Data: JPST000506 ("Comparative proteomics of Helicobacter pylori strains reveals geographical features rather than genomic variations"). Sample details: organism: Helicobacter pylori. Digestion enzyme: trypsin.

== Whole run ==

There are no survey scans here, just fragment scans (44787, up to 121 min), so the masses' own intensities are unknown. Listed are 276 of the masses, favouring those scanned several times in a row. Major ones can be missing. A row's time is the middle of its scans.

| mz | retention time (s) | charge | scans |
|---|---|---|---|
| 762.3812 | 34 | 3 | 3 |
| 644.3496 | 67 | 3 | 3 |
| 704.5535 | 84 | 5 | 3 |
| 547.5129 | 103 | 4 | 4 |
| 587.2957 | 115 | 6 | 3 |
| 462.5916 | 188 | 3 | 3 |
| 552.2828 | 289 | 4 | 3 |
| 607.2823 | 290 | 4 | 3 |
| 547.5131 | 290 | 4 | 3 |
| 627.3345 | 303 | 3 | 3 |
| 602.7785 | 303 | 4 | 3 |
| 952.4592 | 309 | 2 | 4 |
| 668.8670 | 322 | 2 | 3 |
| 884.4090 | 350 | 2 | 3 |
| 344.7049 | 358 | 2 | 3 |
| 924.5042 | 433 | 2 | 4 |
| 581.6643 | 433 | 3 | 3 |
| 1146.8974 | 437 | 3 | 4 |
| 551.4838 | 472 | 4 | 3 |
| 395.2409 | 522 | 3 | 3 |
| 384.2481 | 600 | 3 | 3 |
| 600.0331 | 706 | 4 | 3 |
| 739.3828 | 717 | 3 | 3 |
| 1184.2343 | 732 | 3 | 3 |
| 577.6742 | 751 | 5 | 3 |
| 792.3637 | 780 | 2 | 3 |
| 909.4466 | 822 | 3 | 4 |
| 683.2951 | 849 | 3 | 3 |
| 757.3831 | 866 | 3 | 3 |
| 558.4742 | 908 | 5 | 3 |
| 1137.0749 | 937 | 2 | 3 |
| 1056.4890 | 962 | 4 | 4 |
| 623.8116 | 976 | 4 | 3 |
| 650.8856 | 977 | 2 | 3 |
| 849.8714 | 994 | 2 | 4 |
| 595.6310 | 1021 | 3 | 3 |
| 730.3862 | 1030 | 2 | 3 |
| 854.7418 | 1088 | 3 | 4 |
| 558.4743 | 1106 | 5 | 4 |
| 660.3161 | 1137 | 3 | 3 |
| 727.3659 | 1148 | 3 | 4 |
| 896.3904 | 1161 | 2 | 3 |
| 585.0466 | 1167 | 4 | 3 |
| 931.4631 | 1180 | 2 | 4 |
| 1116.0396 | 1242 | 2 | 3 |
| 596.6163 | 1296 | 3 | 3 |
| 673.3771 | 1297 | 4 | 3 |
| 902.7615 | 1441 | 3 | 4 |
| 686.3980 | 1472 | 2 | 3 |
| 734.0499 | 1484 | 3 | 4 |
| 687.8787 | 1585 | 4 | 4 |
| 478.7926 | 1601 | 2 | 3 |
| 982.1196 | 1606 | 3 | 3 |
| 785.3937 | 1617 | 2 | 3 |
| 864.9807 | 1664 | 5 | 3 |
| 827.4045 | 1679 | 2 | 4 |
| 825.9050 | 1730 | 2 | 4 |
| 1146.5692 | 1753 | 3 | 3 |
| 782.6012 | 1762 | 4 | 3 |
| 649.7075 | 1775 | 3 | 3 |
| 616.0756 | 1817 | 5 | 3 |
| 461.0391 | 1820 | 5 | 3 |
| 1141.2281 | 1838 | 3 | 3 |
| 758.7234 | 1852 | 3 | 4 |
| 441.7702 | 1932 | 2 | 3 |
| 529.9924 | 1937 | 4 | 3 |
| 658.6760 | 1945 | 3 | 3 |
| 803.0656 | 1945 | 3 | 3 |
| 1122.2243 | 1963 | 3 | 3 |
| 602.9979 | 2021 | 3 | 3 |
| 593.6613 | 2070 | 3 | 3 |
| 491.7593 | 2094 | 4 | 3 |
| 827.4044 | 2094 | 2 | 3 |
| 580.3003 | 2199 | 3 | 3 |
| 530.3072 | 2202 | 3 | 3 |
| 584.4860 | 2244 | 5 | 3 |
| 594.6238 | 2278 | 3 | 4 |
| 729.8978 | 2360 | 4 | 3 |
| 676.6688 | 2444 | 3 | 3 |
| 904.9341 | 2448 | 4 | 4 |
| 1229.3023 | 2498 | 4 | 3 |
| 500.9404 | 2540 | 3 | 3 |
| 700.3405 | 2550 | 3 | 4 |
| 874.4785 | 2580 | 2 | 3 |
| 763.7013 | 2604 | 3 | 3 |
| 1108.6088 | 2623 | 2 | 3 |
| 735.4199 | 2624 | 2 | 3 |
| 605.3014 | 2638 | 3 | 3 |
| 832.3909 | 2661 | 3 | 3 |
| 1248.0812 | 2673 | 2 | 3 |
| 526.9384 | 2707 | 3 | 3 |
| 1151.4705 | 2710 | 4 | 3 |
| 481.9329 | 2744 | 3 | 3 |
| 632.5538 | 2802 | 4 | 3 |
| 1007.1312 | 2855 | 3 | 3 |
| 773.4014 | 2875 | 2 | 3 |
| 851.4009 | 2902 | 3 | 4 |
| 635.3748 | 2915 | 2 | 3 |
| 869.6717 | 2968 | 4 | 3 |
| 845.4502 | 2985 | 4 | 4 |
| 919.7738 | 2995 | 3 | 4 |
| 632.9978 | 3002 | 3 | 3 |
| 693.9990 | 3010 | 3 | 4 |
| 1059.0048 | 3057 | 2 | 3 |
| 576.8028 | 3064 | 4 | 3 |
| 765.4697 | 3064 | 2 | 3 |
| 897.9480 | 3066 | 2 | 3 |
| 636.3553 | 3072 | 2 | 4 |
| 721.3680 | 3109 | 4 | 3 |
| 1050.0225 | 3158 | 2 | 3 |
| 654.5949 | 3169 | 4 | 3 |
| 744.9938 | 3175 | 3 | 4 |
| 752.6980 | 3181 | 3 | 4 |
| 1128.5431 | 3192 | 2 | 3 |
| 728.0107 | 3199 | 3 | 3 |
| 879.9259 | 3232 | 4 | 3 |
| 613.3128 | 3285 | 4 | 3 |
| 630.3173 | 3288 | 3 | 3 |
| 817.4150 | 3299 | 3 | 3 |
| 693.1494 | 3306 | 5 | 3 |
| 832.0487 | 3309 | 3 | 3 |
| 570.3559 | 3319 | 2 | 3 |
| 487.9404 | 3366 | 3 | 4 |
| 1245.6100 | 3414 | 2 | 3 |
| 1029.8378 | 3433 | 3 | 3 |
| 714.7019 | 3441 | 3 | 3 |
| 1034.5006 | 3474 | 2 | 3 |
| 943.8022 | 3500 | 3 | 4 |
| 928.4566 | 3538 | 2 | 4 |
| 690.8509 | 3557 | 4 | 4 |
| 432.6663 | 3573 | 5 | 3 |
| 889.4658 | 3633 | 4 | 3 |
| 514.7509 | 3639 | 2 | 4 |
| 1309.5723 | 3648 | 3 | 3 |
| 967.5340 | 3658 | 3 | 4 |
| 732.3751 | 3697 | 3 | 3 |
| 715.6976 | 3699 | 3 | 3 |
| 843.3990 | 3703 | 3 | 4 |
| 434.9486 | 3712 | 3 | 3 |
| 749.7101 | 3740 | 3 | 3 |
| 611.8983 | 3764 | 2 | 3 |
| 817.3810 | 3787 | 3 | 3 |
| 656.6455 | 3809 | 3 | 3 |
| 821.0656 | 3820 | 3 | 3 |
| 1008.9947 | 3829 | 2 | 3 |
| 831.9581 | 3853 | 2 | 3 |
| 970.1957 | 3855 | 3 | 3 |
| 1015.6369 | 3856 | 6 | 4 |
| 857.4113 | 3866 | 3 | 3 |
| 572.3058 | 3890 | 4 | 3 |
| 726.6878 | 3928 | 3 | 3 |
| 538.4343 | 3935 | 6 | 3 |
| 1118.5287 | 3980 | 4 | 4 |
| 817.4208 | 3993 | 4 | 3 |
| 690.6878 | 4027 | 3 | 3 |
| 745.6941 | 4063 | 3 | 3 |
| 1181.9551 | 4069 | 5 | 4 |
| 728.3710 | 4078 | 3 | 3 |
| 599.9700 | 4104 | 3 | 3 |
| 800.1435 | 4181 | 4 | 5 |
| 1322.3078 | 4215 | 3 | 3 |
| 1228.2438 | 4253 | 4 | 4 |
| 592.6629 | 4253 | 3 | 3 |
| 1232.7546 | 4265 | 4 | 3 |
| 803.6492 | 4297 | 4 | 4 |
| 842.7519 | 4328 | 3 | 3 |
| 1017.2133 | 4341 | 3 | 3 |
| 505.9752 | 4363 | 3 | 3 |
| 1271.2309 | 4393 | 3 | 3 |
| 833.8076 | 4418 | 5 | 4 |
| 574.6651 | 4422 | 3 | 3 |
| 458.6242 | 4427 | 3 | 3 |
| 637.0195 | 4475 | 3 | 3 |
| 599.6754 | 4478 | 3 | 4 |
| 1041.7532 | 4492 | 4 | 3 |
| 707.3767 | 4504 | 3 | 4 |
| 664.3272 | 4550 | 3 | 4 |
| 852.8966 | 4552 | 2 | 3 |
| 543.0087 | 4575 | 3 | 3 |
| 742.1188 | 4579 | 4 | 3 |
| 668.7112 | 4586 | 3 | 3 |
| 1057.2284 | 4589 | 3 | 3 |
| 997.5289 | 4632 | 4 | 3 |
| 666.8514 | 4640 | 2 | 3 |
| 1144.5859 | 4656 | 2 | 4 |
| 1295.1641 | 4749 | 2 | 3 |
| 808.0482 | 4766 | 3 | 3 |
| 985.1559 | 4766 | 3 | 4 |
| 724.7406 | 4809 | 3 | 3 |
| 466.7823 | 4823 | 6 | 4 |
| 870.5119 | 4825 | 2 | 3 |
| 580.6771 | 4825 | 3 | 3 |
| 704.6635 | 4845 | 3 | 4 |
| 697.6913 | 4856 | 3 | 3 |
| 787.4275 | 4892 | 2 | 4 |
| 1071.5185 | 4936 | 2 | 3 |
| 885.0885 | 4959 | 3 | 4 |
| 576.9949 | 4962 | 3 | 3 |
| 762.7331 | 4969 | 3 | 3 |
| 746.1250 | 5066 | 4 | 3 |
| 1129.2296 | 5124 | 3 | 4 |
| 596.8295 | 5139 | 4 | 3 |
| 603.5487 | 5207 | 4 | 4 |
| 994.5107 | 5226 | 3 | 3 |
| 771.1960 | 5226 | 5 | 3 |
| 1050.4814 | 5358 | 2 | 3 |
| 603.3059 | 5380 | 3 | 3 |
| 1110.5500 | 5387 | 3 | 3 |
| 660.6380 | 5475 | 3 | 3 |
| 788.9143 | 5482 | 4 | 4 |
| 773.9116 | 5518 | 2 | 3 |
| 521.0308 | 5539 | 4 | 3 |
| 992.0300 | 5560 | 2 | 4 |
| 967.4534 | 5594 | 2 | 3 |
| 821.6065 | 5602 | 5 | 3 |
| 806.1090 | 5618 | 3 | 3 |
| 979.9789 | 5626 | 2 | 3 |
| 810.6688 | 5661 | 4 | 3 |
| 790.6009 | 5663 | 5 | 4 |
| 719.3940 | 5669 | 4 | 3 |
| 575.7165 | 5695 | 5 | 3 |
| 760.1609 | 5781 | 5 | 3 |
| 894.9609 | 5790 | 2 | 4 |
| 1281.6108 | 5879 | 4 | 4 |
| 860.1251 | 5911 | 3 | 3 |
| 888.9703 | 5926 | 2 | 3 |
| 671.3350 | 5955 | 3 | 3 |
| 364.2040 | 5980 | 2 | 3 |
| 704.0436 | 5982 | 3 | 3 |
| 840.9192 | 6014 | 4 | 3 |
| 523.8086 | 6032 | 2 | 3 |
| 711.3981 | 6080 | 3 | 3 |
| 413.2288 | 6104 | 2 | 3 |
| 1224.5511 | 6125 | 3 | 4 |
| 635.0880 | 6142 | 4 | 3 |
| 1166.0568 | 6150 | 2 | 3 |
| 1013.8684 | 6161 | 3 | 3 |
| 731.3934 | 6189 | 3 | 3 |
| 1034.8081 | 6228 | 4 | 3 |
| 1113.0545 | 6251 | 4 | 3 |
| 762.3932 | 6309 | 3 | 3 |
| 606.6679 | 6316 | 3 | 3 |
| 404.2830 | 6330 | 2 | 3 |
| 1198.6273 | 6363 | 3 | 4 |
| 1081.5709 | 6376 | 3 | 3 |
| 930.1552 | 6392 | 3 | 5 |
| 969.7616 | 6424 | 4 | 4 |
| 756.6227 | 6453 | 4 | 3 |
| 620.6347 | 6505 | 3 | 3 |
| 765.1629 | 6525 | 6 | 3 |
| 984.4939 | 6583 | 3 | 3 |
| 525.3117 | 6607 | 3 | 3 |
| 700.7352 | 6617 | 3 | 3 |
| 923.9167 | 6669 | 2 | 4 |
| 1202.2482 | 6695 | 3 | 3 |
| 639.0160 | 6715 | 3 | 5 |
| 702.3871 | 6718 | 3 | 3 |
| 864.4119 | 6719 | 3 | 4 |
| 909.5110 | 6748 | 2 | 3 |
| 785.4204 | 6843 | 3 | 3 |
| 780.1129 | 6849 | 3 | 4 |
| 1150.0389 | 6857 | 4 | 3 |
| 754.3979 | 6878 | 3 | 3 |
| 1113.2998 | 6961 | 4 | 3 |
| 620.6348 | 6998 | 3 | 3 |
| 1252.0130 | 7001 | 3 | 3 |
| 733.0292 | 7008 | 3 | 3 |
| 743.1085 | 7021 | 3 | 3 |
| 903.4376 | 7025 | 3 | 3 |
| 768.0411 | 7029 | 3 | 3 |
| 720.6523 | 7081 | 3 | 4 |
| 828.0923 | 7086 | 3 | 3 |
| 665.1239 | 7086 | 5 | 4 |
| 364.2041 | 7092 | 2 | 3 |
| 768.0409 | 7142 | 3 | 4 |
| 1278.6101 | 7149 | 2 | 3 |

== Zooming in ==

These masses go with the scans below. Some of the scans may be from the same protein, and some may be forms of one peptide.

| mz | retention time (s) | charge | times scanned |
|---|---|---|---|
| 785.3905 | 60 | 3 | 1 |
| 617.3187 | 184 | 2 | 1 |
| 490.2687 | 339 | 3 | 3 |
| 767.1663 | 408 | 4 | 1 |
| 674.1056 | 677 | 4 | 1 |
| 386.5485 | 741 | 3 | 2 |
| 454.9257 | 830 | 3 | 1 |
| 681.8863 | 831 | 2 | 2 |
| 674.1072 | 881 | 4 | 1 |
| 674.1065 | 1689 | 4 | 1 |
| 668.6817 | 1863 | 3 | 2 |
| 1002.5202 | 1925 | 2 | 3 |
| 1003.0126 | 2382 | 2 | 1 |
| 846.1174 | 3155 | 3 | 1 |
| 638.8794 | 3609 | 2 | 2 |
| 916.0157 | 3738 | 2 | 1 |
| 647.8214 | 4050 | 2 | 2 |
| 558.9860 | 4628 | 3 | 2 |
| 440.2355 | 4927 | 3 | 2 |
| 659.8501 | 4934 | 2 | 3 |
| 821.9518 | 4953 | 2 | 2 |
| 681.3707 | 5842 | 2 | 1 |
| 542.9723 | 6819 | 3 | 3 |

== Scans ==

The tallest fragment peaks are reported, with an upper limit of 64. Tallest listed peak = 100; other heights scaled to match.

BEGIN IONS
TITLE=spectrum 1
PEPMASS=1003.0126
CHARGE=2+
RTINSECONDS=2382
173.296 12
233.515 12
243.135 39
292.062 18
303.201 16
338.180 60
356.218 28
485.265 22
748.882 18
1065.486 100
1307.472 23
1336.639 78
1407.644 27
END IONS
Peptide candidates: {"ELLELAGTLPSN[Deamidated]EAIDYR": "medium"}
Source protein: DUF1104 domain-containing protein (HPKE_08850, A0A7G1HTA1), if the peptide is right
Fragment annotation: 243.135 (b2), 338.180 (y2), 356.218 (b3), 485.265 (b4), 1065.486 (y9), 1336.639 (y12)

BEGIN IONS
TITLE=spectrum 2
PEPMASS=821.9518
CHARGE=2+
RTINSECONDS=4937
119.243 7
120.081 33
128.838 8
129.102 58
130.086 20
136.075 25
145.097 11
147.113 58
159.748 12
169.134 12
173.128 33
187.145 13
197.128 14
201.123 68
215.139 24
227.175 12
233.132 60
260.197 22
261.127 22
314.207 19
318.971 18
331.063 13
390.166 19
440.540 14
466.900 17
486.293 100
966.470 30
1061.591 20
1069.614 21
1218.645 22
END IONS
Peptide candidates: {"M[Oxidation]LEALLELEVPEIK": "fairly high"}
Source protein: Transcription termination/antitermination protein NusA (nusA, Q9ZJA6)
Fragment annotation: 129.102 (y1-H2O), 130.086 (y1-NH3), 147.113 (y1), 197.128 (b2-CH4SO), 227.175 (internal LL), 233.132 (a2), 260.197 (y2), 261.127 (b2), 390.166 (b3), 486.293 (y4), 1069.614 (y9)

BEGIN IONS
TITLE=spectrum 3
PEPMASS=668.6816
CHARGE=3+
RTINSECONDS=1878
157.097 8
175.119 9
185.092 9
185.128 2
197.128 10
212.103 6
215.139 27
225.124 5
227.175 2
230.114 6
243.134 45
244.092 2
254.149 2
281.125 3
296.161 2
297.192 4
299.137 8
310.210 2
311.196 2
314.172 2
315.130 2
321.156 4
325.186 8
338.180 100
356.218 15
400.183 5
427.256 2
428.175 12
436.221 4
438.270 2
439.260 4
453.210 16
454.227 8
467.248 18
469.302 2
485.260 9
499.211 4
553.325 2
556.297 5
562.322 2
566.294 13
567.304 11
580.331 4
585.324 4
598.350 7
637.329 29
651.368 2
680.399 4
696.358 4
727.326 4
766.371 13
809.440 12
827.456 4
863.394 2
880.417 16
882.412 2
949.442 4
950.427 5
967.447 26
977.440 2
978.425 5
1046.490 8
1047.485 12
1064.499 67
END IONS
Peptide candidates: {"ELLELAGTLPSNEAIDYR": "high"}
Source protein: DUF1104 domain-containing protein (HPKE_08850, A0A7G1HTA1)
Fragment annotation: 157.097 (internal PS-CO), 175.119 (y1), 185.092 (internal PS), 185.128 (internal LA), 212.103 (internal AGT-H2O), 215.139 (a2), 225.124 (b2-H2O), 227.175 (internal LL), 230.114 (internal AGT), 243.134 (b2), 244.092 (internal NE), 281.125 (internal PSN-H2O), 296.161 (internal ELA-H2O), 299.137 (internal PSN), 314.172 (internal ELA), 315.130 (internal NEA), 321.156 (y2-NH3), 338.180 (y2), 356.218 (b3), 427.256 (internal LELA), 428.175 (internal PSNE), 453.210 (y3), 467.248 (b4-H2O), 469.302 (internal LLEL), 485.260 (b4), 499.211 (internal PSNEA), 566.294 (y4), 580.331 (b5-H2O), 598.350 (b5), 637.329 (y5), 651.368 (b6-H2O), 766.371 (y6), 809.440 (b8-H2O), 827.456 (b8), 863.394 (y7-NH3), 880.417 (y7), 949.442 (y8-H2O), 950.427 (y8-NH3), 967.447 (y8), 1046.490 (y9-H2O), 1064.499 (y9)

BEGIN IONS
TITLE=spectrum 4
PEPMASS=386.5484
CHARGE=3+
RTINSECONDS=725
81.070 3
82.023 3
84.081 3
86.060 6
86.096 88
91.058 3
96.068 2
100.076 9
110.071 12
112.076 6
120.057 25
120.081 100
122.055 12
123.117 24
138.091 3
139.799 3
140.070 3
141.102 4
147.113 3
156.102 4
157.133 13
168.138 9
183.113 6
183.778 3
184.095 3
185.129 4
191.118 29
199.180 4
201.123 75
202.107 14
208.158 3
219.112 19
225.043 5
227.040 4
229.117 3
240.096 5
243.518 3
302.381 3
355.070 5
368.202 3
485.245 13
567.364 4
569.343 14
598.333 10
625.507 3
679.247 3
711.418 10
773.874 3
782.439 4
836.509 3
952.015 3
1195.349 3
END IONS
Peptide candidates: {"DLFALINSHK": "high"}
Source protein: site-specific DNA-methyltransferase (adenine-specific) (RGC53_01595, A0AAW8XDU5)
Fragment annotation: 84.081 (imm(K-NH3)), 86.096 (imm(L/I)), 110.071 (imm(H)), 120.081 (imm(F)), 147.113 (y1), 157.133 (internal AL-CO), 185.129 (internal AL), 191.118 (internal FA-CO), 201.123 (a2), 219.112 (internal FA), 229.117 (b2), 485.245 (y4), 598.333 (y5), 711.418 (y6), 782.439 (y7)

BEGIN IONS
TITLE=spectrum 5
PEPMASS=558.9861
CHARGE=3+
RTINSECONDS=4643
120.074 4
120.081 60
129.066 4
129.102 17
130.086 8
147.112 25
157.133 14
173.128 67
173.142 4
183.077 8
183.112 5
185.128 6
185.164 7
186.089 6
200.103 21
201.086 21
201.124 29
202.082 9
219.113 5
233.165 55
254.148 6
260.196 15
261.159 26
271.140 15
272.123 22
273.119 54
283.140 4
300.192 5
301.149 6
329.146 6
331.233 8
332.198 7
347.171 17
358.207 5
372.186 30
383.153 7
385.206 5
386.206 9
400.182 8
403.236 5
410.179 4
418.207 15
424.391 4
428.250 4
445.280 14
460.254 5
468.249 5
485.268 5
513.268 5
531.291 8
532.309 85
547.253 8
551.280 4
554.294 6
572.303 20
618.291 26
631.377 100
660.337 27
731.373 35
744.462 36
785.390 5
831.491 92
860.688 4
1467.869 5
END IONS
Peptide candidates: {"IFAQAEAISLVSNAIK": "low", "IFAQAEAISIVSNAIK": "low"}
These differ only by I and L, which have the same mass.
Source protein: Chaperone protein ClpB (RGC53_04475, A0AAW8XIA8)
Fragment annotation for the leading candidate: 120.081 (imm(F)), 129.102 (y1-H2O), 130.086 (y1-NH3), 147.112 (y1), 157.133 (internal AI-CO), 173.128 (internal IS-CO), 183.077 (internal AE-H2O), 183.112 (internal IS-H2O), 185.128 (internal AI), 186.089 (internal NA), 200.103 (internal AQ), 201.086 (internal AE), 201.124 (internal IS), 202.082 (internal SN), 219.113 (internal FA), 233.165 (a2), 260.196 (y2), 261.159 (b2), 271.140 (internal AQA), 272.123 (internal AEA), 273.119 (internal SNA), 283.140 (internal VSN-H2O), 300.192 (internal SLV), 301.149 (internal VSN), 329.146 (internal QAE), 331.233 (y3), 332.198 (b3), 347.171 (internal FAQ), 372.186 (internal VSNA), 385.206 (internal AEAI), 386.206 (internal SNAI), 400.182 (internal AQAE), 418.207 (internal FAQA), 428.250 (y4-NH3), 445.280 (y4), 460.254 (b4), 531.291 (b5), 532.309 (y5), 631.377 (y6), 660.337 (b6), 731.373 (b7), 744.462 (y7), 831.491 (y8)

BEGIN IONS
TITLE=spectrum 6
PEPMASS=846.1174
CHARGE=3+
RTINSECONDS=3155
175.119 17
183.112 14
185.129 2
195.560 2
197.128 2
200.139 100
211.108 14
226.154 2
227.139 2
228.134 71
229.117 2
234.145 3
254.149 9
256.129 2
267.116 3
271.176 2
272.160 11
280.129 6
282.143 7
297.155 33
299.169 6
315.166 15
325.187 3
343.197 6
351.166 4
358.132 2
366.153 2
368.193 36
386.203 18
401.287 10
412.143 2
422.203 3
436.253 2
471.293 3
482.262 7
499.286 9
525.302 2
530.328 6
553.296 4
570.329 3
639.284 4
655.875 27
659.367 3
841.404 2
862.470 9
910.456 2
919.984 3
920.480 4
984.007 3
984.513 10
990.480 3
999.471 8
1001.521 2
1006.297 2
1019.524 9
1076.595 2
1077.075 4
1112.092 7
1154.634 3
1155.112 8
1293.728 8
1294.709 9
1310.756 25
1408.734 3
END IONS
Peptide candidates: {"NLSALAQDNALDPVIGREEEILR": "high"}
Source protein: Chaperone protein ClpB (RGC53_04475, A0AAW8XIA8)
Fragment annotation: 175.119 (y1), 185.129 (internal AL), 197.128 (internal PV), 200.139 (a2), 211.108 (b2-NH3), 228.134 (b2), 229.117 (internal LD), 254.149 (internal LSA-H2O), 271.176 (y2-NH3), 272.160 (internal LSA), 297.155 (b3-H2O), 299.169 (internal NAL), 315.166 (b3), 343.197 (internal SALA), 358.132 (internal QDN), 368.193 (b4-H2O), 386.203 (b4), 401.287 (y3), 471.293 (a5), 482.262 (b5-NH3), 499.286 (b5), 530.328 (y4), 553.296 (b6-NH3), 570.329 (b6), 655.875 (y11^2), 659.367 (y5), 862.470 (y15^2), 919.984 (y16^2), 920.480 (y16^2 13C), 984.007 (y17^2), 984.513 (y8-NH3), 1019.524 (y18^2), 1155.112 (y21^2), 1293.728 (y11-NH3), 1310.756 (y11), 1408.734 (y12-NH3)

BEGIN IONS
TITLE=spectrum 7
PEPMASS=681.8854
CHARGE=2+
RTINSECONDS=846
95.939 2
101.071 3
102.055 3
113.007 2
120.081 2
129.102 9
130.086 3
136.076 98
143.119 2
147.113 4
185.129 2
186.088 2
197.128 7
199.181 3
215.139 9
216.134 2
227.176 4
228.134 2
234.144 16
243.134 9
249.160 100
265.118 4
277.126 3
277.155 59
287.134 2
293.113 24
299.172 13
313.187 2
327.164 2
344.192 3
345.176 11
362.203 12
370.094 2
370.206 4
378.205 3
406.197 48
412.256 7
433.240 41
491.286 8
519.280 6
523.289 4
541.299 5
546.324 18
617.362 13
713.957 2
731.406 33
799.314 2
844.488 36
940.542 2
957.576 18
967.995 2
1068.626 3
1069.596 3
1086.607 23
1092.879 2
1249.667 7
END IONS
Peptide candidates: {"IYEILNAIAQSK": "high"}
Source protein: 3',5'-cyclic-nucleotide phosphodiesterase (HP_1042, O25683)
Fragment annotation: 101.071 (imm(Q)), 102.055 (imm(E)), 129.102 (y1-H2O), 130.086 (y1-NH3), 136.076 (imm(Y)), 147.113 (y1), 185.129 (internal AI), 186.088 (internal NA), 199.181 (internal IL-CO), 215.139 (internal EI-CO), 216.134 (y2-H2O), 227.176 (internal IL), 228.134 (internal LN), 234.144 (y2), 243.134 (internal EI), 249.160 (a2), 265.118 (internal YE-CO), 277.155 (b2), 287.134 (internal AQS), 293.113 (internal YE), 299.172 (internal LNA), 313.187 (internal IAQ), 344.192 (y3-H2O), 345.176 (y3-NH3), 362.203 (y3), 370.206 (internal NAIA), 378.205 (a3), 406.197 (b3), 412.256 (internal ILNA), 433.240 (y4), 491.286 (a4), 519.280 (b4), 546.324 (y5), 617.362 (y6), 731.406 (y7), 844.488 (y8), 940.542 (y9-NH3), 957.576 (y9), 1069.596 (y10-NH3), 1086.607 (y10), 1249.667 (y11)

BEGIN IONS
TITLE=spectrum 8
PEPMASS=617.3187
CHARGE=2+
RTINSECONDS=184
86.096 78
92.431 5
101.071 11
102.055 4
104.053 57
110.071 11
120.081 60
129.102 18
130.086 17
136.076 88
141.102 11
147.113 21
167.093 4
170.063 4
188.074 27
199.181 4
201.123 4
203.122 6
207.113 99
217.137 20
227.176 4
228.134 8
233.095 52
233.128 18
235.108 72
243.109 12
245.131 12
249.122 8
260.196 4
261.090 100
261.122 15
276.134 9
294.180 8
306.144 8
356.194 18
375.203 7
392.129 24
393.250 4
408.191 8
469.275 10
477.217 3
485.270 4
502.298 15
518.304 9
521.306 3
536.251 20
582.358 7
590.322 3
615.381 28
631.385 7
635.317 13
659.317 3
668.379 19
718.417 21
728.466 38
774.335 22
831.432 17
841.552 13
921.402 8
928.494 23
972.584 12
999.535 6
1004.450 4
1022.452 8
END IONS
Peptide candidates: {"AYAPYFQVFK": "high"}
Source protein: site-specific DNA-methyltransferase (adenine-specific) (RGC53_01595, A0AAW8XDU5)
Fragment annotation: 101.071 (imm(Q)), 120.081 (imm(F)), 129.102 (y1-H2O), 130.086 (y1-NH3), 136.076 (imm(Y)), 147.113 (y1), 207.113 (a2), 235.108 (b2), 294.180 (y2), 306.144 (b3), 375.203 (internal FQV), 393.250 (y3), 408.191 (internal PYF), 521.306 (y4), 536.251 (internal PYFQ), 635.317 (internal PYFQV), 668.379 (y5), 831.432 (y6), 928.494 (y7), 999.535 (y8)
Likely co-fragmented peptide: MEMIILNQIK [z=2] - 260.196 (y2), 261.090 (b2), 392.129 (b3), 502.298 (y4), 615.381 (y5), 728.466 (y6), 841.552 (y7), 972.584 (y8)

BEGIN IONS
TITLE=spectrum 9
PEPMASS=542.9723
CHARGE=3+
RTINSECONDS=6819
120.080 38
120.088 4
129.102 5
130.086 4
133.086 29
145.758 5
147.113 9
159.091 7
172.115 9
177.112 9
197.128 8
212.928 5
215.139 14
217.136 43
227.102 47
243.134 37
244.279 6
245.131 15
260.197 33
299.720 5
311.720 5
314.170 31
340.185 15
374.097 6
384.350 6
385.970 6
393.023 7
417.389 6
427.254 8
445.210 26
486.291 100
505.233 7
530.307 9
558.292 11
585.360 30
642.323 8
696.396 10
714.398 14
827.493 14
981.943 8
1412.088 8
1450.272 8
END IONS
Relative to scan 2, this peptide measures about 15.99 Da lighter. The peaks in common include scan 2's y1, y2 and y4. Moved by the same mass: that scan's b2 to 245.131.
Peptide candidates: {"MLEALLELEVPEIK": "high"}
Source protein: Transcription termination/antitermination protein NusA (nusA, Q9ZJA6)
Fragment annotation: 129.102 (y1-H2O), 130.086 (y1-NH3), 147.113 (y1), 197.128 (internal VP), 215.139 (internal LE-CO), 217.136 (a2), 227.102 (internal PE), 243.134 (internal LE), 245.131 (b2), 260.197 (y2), 314.170 (internal LEA), 340.185 (internal PEI), 427.254 (internal LEAL), 445.210 (b4), 486.291 (y4), 530.307 (a5), 558.292 (b5), 585.360 (y5), 696.396 (y6-H2O), 714.398 (y6), 827.493 (y7)

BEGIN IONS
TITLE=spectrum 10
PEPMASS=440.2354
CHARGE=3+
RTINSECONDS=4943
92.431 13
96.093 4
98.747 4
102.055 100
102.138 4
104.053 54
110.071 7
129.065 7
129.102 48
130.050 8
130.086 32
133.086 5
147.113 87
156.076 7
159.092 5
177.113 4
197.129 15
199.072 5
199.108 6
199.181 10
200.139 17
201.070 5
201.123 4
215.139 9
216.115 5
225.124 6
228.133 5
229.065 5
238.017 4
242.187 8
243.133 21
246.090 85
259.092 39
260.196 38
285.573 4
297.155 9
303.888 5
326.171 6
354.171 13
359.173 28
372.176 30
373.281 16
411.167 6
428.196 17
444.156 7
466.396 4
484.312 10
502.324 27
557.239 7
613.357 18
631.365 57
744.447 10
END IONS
Peptide candidates: {"MNLSEIEELIK": "high"}
Source protein: Biotin carboxyl carrier protein of acetyl-CoA carboxylase (AA973_04810, A0A1A9H927)
Fragment annotation: 102.055 (imm(E)), 104.053 (imm(M)), 129.102 (y1-H2O), 130.086 (y1-NH3), 147.113 (y1), 200.139 (internal NL-CO), 201.123 (internal LS), 215.139 (internal EI-CO), 225.124 (internal EI-H2O), 228.133 (internal NL), 229.065 (b2-NH3), 242.187 (y2-H2O), 243.133 (internal EI), 246.090 (b2), 259.092 (internal EE), 260.196 (y2), 354.171 (internal EIE-H2O), 359.173 (b3), 372.176 (internal EIE), 373.281 (y3), 428.196 (b4-H2O), 484.312 (y4-H2O), 502.324 (y4), 557.239 (b5-H2O), 613.357 (y5-H2O), 631.365 (y5), 744.447 (y6)

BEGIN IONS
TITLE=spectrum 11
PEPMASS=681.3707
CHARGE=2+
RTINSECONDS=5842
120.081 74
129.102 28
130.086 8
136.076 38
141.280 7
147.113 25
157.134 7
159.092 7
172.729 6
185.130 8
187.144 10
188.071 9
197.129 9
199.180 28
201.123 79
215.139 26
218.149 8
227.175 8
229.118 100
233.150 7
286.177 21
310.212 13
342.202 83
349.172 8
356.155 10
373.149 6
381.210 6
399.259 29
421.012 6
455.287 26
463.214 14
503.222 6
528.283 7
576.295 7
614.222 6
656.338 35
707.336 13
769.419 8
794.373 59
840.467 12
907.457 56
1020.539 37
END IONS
Peptide candidates: {"DLIIISMLNSDK": "high"}
Source protein: Disulfide bond formation protein B (HGK51_02920, A0ABD7CBW6)
Fragment annotation: 129.102 (y1-H2O), 130.086 (y1-NH3), 147.113 (y1), 199.180 (internal LI-CO), 201.123 (a2), 227.175 (internal LI), 229.118 (b2), 342.202 (b3), 349.172 (y3), 455.287 (b4), 463.214 (y4), 576.295 (y5), 707.336 (y6), 794.373 (y7), 907.457 (y8), 1020.539 (y9)

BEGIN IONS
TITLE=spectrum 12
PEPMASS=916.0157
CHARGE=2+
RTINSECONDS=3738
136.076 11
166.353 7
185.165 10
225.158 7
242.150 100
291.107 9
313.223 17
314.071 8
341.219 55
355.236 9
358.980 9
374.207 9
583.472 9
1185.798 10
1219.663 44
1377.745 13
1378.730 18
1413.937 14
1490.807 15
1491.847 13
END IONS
Peptide candidates: {"GALVIGTPLYEINLETK": "fairly high"}
Source protein: Integral membrane protein (BCM300_00237, A0A238GTW8)
Fragment annotation: 136.076 (imm(Y)), 242.150 (b3), 313.223 (a4), 341.219 (b4), 374.207 (internal PLY), 1219.663 (y10), 1377.745 (y12), 1378.730 (y12 13C), 1490.807 (y13)

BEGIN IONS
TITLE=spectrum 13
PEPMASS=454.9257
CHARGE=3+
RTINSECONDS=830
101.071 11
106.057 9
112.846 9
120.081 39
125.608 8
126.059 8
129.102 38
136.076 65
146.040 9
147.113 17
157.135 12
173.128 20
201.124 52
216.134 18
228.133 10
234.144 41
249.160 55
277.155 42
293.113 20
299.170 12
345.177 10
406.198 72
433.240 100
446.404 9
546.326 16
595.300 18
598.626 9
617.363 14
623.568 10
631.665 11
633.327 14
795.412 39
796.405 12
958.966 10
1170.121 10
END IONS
Same neutral mass as scan 7, at another charge and at about the same time. Recurring here: that scan's b2, b3, y1, y2, y4, y5 and y6.
Peptide candidates: {"IYEILNAIAQSK": "high"}
Source protein: 3',5'-cyclic-nucleotide phosphodiesterase (HP_1042, O25683)
Fragment annotation: 101.071 (imm(Q)), 129.102 (y1-H2O), 136.076 (imm(Y)), 147.113 (y1), 216.134 (y2-H2O), 228.133 (internal LN), 234.144 (y2), 249.160 (a2), 277.155 (b2), 293.113 (internal YE), 299.170 (internal LNA), 345.177 (y3-NH3), 406.198 (b3), 433.240 (y4), 546.326 (y5), 617.363 (y6)

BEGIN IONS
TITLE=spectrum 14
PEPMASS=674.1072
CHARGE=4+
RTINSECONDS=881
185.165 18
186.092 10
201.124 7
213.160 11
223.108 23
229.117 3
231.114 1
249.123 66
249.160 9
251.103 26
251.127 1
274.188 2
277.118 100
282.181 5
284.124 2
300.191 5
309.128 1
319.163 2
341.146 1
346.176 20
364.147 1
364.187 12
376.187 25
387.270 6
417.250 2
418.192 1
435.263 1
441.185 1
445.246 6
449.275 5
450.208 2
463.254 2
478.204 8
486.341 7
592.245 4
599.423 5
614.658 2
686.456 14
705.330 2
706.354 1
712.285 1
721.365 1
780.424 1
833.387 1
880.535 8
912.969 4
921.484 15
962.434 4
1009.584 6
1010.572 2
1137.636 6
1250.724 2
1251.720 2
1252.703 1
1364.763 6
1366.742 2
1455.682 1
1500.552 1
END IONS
Peptide candidates: {"FEVISYIPGEGHNLQEH[Carbamidomethyl]SIVLVR": "fairly high"}
Source protein: Small ribosomal subunit protein uS12 (rpsL, P0A0X4)
Fragment annotation: 185.165 (internal VI-CO), 201.124 (internal IS), 213.160 (internal VI), 223.108 (internal SY-CO), 229.117 (internal EV), 249.123 (a2), 251.103 (internal SY), 274.188 (y2), 277.118 (b2), 282.181 (internal VIS-H2O), 284.124 (internal PGE), 300.191 (internal VIS), 309.128 (internal GHN), 341.146 (internal PGEG), 346.176 (internal ISY-H2O), 364.187 (internal ISY), 376.187 (b3), 387.270 (y3), 463.254 (internal VISY), 478.204 (internal PGEGH), 486.341 (y4), 592.245 (internal PGEGHN), 599.423 (y5), 614.658 (y16^3), 686.456 (y6), 880.535 (y7), 912.969 (y16-NH3^2), 921.484 (y16^2), 1009.584 (y8), 1010.572 (y8 13C), 1137.636 (y9), 1250.724 (y10), 1251.720 (y10 13C), 1252.703 (y10 13C2), 1364.763 (y11)

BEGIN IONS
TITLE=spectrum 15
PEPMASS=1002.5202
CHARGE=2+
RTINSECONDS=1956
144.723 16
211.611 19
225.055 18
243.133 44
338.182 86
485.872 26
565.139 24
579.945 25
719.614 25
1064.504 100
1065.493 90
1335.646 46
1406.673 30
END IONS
The same neutral mass as scan 3, in a different charge state. Shared peaks include that scan's b2, y2 and y9.
Peptide candidates: {"ELLELAGTLPSNEAIDYR": "fairly high"}
Source protein: DUF1104 domain-containing protein (HPKE_08850, A0A7G1HTA1)
Fragment annotation: 243.133 (b2), 338.182 (y2), 1064.504 (y9), 1065.493 (y9 13C), 1335.646 (y12), 1406.673 (y13)

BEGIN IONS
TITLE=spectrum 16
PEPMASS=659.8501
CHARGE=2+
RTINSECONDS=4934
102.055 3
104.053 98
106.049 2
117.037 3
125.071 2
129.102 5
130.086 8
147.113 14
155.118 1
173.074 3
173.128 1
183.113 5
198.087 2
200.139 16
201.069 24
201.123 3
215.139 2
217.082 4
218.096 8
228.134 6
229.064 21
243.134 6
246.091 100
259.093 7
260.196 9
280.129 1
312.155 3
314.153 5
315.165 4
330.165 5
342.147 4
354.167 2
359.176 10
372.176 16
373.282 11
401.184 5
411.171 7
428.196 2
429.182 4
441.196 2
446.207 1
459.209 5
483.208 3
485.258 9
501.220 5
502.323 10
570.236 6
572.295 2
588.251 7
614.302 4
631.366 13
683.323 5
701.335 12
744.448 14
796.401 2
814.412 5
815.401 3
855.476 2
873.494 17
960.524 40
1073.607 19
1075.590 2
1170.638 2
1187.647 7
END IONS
Same neutral mass as scan 10, in a different charge state and at about the same time. Shared peaks include scan 10's b2, b3, y1, y2, y3, y4, y5 and y6.
Peptide candidates: {"MNLSEIEELIK": "high"}
Source protein: Biotin carboxyl carrier protein of acetyl-CoA carboxylase (AA973_04810, A0A1A9H927)
Fragment annotation: 102.055 (imm(E)), 104.053 (imm(M)), 129.102 (y1-H2O), 130.086 (y1-NH3), 147.113 (y1), 173.128 (internal LS-CO), 183.113 (internal LS-H2O), 200.139 (internal NL-CO), 201.123 (internal LS), 215.139 (internal EI-CO), 217.082 (internal SE), 218.096 (a2), 228.134 (internal NL), 229.064 (b2-NH3), 243.134 (internal EI), 246.091 (b2), 259.093 (internal EE), 260.196 (y2), 312.155 (internal LSE-H2O), 315.165 (internal NLS), 330.165 (internal LSE), 342.147 (b3-NH3), 354.167 (internal EIE-H2O), 359.176 (b3), 372.176 (internal EIE), 373.282 (y3), 428.196 (b4-H2O), 429.182 (b4-NH3), 446.207 (b4), 459.209 (internal SEIE), 485.258 (internal IEEL), 501.220 (internal EIEE), 502.323 (y4), 631.366 (y5), 744.448 (y6), 855.476 (y7-H2O), 873.494 (y7), 960.524 (y8), 1073.607 (y9), 1187.647 (y10)

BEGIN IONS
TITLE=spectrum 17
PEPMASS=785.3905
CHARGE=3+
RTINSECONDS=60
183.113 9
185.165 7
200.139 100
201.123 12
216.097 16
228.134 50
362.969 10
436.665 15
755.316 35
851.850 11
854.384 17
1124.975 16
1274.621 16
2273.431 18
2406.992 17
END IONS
Peptide candidates: {"NISAGGFRDNELILVSYENDK": "low"}
Source protein: a variant or close relative of Disulfide bond formation protein B (HGK51_02920, A0ABD7CBW6), if the peptide is right
Fragment annotation: 183.113 (internal IS-H2O), 200.139 (a2), 201.123 (internal IS), 216.097 (internal SAG), 228.134 (b2), 755.316 (y6), 854.384 (y7), 1274.621 (b12)

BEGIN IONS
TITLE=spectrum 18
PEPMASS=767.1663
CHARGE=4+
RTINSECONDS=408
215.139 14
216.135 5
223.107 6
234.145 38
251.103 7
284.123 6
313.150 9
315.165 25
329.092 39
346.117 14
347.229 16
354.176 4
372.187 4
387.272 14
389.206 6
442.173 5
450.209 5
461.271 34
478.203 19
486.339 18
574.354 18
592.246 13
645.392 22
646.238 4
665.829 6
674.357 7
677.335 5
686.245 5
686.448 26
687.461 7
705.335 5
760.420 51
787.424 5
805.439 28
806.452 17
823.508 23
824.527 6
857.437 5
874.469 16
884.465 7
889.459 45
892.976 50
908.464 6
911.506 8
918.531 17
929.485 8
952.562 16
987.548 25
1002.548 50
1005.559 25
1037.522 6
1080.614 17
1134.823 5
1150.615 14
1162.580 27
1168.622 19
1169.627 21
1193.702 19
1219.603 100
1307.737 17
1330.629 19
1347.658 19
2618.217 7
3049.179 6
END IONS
Compared with scan 14, this peptide measures about 372.24 Da heavier. The peaks in common include scan 14's y3, y4 and y6.
Peptide candidates: {"LTSKFEVISYIPGEGHNLQEHSIVLVR": "high"}
Source protein: Small ribosomal subunit protein uS12 (rpsL, P0A0X4)
Fragment annotation: 215.139 (b2), 284.123 (internal PGE), 387.272 (y3), 478.203 (internal PGEGH), 486.339 (y4), 592.246 (internal PGEGHN), 686.448 (y6), 687.461 (y6 13C), 787.424 (y21^3), 805.439 (b7), 806.452 (b7 13C), 823.508 (y7), 884.465 (y16-NH3^2), 892.976 (y16^2), 918.531 (b8), 952.562 (y8), 987.548 (b9-H2O), 1005.559 (b9), 1080.614 (y9), 1150.615 (b10-H2O), 1168.622 (b10), 1169.627 (b10 13C), 1193.702 (y10), 1307.737 (y11)

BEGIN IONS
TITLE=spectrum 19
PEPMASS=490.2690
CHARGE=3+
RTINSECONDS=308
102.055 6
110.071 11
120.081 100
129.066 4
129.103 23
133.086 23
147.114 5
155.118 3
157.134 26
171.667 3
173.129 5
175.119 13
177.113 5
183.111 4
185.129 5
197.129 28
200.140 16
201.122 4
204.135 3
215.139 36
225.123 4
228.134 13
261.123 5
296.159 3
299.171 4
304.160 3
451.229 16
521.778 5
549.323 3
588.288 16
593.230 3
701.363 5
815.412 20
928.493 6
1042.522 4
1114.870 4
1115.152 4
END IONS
Peptide candidates: {"ELALNLNLHFER": "high"}
Source protein: Chaperone protein ClpB (RGC53_04475, A0AAW8XIA8)
Fragment annotation: 102.055 (a1), 110.071 (imm(H)), 120.081 (imm(F)), 157.134 (internal LA-CO), 175.119 (y1), 185.129 (internal LA), 200.140 (internal LN-CO), 215.139 (a2), 225.123 (b2-H2O), 228.134 (internal LN), 296.159 (b3-H2O), 299.171 (internal ALN), 304.160 (y2), 451.229 (y3), 521.778 (y8^2), 588.288 (y4), 701.363 (y5), 815.412 (y6), 928.493 (y7), 1042.522 (y8)

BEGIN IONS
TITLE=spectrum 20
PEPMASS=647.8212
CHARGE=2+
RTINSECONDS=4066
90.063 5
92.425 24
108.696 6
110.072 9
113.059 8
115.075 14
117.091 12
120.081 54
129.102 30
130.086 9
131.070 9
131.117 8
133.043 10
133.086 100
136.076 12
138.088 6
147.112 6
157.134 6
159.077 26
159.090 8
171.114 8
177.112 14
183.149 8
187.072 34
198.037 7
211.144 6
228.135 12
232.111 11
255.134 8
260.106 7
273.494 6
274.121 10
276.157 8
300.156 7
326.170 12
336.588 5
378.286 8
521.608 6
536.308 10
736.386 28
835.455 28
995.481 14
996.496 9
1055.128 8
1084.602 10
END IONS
Peptide candidates: not identified

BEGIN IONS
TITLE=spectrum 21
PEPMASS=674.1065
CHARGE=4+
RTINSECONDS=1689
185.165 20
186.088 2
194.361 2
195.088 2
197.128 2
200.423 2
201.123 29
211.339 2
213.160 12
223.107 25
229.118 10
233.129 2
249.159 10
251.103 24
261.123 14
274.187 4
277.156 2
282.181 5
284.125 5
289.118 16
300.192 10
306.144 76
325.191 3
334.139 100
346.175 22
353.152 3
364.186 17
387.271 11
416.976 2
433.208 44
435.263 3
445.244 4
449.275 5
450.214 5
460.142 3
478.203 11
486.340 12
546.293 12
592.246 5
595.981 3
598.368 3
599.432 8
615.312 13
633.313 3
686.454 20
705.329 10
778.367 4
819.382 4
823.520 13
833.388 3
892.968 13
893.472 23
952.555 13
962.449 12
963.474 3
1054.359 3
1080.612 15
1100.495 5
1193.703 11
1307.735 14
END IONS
The same precursor as scan 14, but 13 min later. A modification may sit on another residue here, which would move the fragments between the two sites. Recurring here: scan 14's y2, y3, y4, y5 and y6.
Peptide candidates: {"[Carbamidomethyl]-FEVISYIPGEGHNLQEHSIVLVR": "medium"}
Source protein: Small ribosomal subunit protein uS12 (rpsL, P0A0X4), if the peptide is right
Fragment annotation: 185.165 (internal VI-CO), 195.088 (internal GH), 201.123 (internal IS), 213.160 (internal VI), 223.107 (internal SY-CO), 229.118 (internal EV), 249.159 (internal YI-CO), 251.103 (internal SY), 274.187 (y2), 277.156 (internal YI), 282.181 (internal VIS-H2O), 284.125 (internal PGE), 300.192 (internal VIS), 306.144 (a2), 334.139 (b2), 346.175 (internal ISY-H2O), 364.186 (internal ISY), 387.271 (y3), 433.208 (b3), 478.203 (internal PGEGH), 486.340 (y4), 546.293 (b4), 592.246 (internal PGEGHN), 599.432 (y5), 615.312 (b5-H2O), 686.454 (y6), 778.367 (b6-H2O), 823.520 (y7), 892.968 (y16^2), 893.472 (y16^2 13C), 952.555 (y8), 1080.612 (y9), 1193.703 (y10), 1307.735 (y11)

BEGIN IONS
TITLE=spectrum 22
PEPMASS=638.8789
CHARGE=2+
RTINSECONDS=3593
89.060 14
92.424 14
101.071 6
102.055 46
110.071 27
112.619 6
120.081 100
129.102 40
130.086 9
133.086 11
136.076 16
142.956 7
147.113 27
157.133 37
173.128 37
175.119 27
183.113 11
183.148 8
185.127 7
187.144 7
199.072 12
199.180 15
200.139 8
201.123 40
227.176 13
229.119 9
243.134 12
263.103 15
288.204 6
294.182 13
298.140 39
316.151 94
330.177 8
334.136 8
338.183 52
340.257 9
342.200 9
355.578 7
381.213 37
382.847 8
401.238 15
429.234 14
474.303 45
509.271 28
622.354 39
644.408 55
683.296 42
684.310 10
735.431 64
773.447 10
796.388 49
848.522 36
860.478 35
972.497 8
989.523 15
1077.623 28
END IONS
Peptide candidates: {"LSDLLLLQSFK": "low", "LSDILLLQSFK": "low"}
These differ only by I and L, which have the same mass.
Source protein: Chaperone protein ClpB (RGC53_04475, A0AAW8XIA8)
Fragment annotation for the leading candidate: 101.071 (imm(Q)), 120.081 (imm(F)), 129.102 (y1-H2O), 130.086 (y1-NH3), 147.113 (y1), 173.128 (a2), 183.113 (b2-H2O), 199.180 (internal LL-CO), 201.123 (b2), 227.176 (internal LL), 229.119 (internal DL), 294.182 (y2), 298.140 (b3-H2O), 316.151 (b3), 340.257 (internal LLL), 342.200 (internal DLL), 381.213 (y3), 401.238 (a4), 429.234 (b4), 509.271 (y4), 622.354 (y5), 735.431 (y6), 848.522 (y7)

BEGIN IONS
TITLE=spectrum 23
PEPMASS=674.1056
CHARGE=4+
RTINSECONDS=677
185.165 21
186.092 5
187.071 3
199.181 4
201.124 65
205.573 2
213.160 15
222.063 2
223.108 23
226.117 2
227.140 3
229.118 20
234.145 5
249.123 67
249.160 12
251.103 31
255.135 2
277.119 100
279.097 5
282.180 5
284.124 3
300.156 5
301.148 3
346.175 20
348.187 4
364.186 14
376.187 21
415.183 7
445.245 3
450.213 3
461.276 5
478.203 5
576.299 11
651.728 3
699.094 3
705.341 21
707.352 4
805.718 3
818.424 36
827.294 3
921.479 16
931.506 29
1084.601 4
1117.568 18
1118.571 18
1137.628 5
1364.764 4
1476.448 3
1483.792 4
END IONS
Peptide candidates: {"FEVISYIPGEGHNLQEH[Carbamidomethyl]SIVLVR": "very low", "FEVISYIPGEGHNLQE[Carbamidomethyl]HSIVLVR": "very low"}
Same sequence; the site is what is uncertain.
Source protein: Small ribosomal subunit protein uS12 (rpsL, P0A0X4), if the peptide is right
Fragment annotation for the leading candidate: 185.165 (internal VI-CO), 187.071 (internal GE), 201.124 (internal IS), 213.160 (internal VI), 223.108 (internal SY-CO), 229.118 (internal EV), 249.123 (a2), 251.103 (internal SY), 277.119 (b2), 284.124 (internal PGE), 346.175 (internal ISY-H2O), 348.187 (a3), 364.186 (internal ISY), 376.187 (b3), 478.203 (internal PGEGH), 576.299 (b5), 921.479 (y16^2), 931.506 (b8-H2O), 1117.568 (b10-H2O), 1118.571 (b10-H2O 13C), 1137.628 (y9), 1364.764 (y11), 1483.792 (y12-H2O)

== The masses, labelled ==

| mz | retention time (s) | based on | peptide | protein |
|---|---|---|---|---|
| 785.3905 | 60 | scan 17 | NISAGGFRDNELILVSYENDK (uncertain) | a variant or close relative of Disulfide bond formation protein B (A0ABD7CBW6), if the peptide is right |
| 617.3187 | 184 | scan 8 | AYAPYFQVFK | site-specific DNA-methyltransferase (adenine-specific) (A0AAW8XDU5) |
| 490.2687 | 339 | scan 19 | ELALNLNLHFER | Chaperone protein ClpB (A0AAW8XIA8) |
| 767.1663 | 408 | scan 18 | LTSKFEVISYIPGEGHNLQEHSIVLVR | rpsL |
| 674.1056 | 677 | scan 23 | FEVISYIPGEGHNLQEH[Carbamidomethyl]SIVLVR (only a guess) | rpsL, if the peptide is right |
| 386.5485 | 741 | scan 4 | DLFALINSHK | site-specific DNA-methyltransferase (adenine-specific) (A0AAW8XDU5) |
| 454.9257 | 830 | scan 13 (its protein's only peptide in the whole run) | IYEILNAIAQSK | HP_1042 (rests on one peptide) |
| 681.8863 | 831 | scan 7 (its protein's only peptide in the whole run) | IYEILNAIAQSK | HP_1042 (rests on one peptide) |
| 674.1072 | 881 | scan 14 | FEVISYIPGEGHNLQEH[Carbamidomethyl]SIVLVR | rpsL |
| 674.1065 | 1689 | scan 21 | [Carbamidomethyl]-FEVISYIPGEGHNLQEHSIVLVR (uncertain) | rpsL, if the peptide is right |
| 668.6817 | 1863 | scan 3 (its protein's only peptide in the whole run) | ELLELAGTLPSNEAIDYR | DUF1104 domain-containing protein (A0A7G1HTA1) (rests on one peptide) |
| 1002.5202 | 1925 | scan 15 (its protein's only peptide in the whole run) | ELLELAGTLPSNEAIDYR | DUF1104 domain-containing protein (A0A7G1HTA1) (rests on one peptide) |
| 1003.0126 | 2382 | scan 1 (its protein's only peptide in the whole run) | ELLELAGTLPSN[Deamidated]EAIDYR (uncertain) | DUF1104 domain-containing protein (A0A7G1HTA1), if the peptide is right (rests on one peptide) |
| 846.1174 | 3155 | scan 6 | NLSALAQDNALDPVIGREEEILR | Chaperone protein ClpB (A0AAW8XIA8) |
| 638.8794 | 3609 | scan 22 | LSDLLLLQSFK (I or L uncertain) | Chaperone protein ClpB (A0AAW8XIA8) |
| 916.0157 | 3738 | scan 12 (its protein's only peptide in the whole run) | GALVIGTPLYEINLETK | Integral membrane protein (A0A238GTW8) (rests on one peptide) |
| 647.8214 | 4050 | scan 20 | not assigned | - |
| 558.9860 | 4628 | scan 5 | IFAQAEAISLVSNAIK (I or L uncertain) | Chaperone protein ClpB (A0AAW8XIA8) |
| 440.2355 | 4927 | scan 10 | MNLSEIEELIK | Biotin carboxyl carrier protein of acetyl-CoA carboxylase (A0A1A9H927) |
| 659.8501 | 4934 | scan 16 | MNLSEIEELIK | Biotin carboxyl carrier protein of acetyl-CoA carboxylase (A0A1A9H927) |
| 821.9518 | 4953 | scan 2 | M[Oxidation]LEALLELEVPEIK | nusA |
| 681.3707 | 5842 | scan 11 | DLIIISMLNSDK | Disulfide bond formation protein B (A0ABD7CBW6) |
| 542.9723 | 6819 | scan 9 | MLEALLELEVPEIK | nusA |

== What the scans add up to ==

- Scans 4 and 8: 2 peptides of site-specific DNA-methyltransferase (adenine-specific) (RGC53_01595, A0AAW8XDU5). These scans cover residues 460-469 and 480-489 of its 821 residues.
- Scans 5, 6, 19 and 22: 4 peptides of Chaperone protein ClpB (RGC53_04475, A0AAW8XIA8). These scans cover residues 165-187, 448-463, 495-506 and 701-711 of its 741 residues.
- Scans 14 and 18: 2 peptides of Small ribosomal subunit protein uS12 (rpsL, P0A0X4). These scans cover residues 57-83 of its 135 residues. Scans 21 and 23 may belong here too.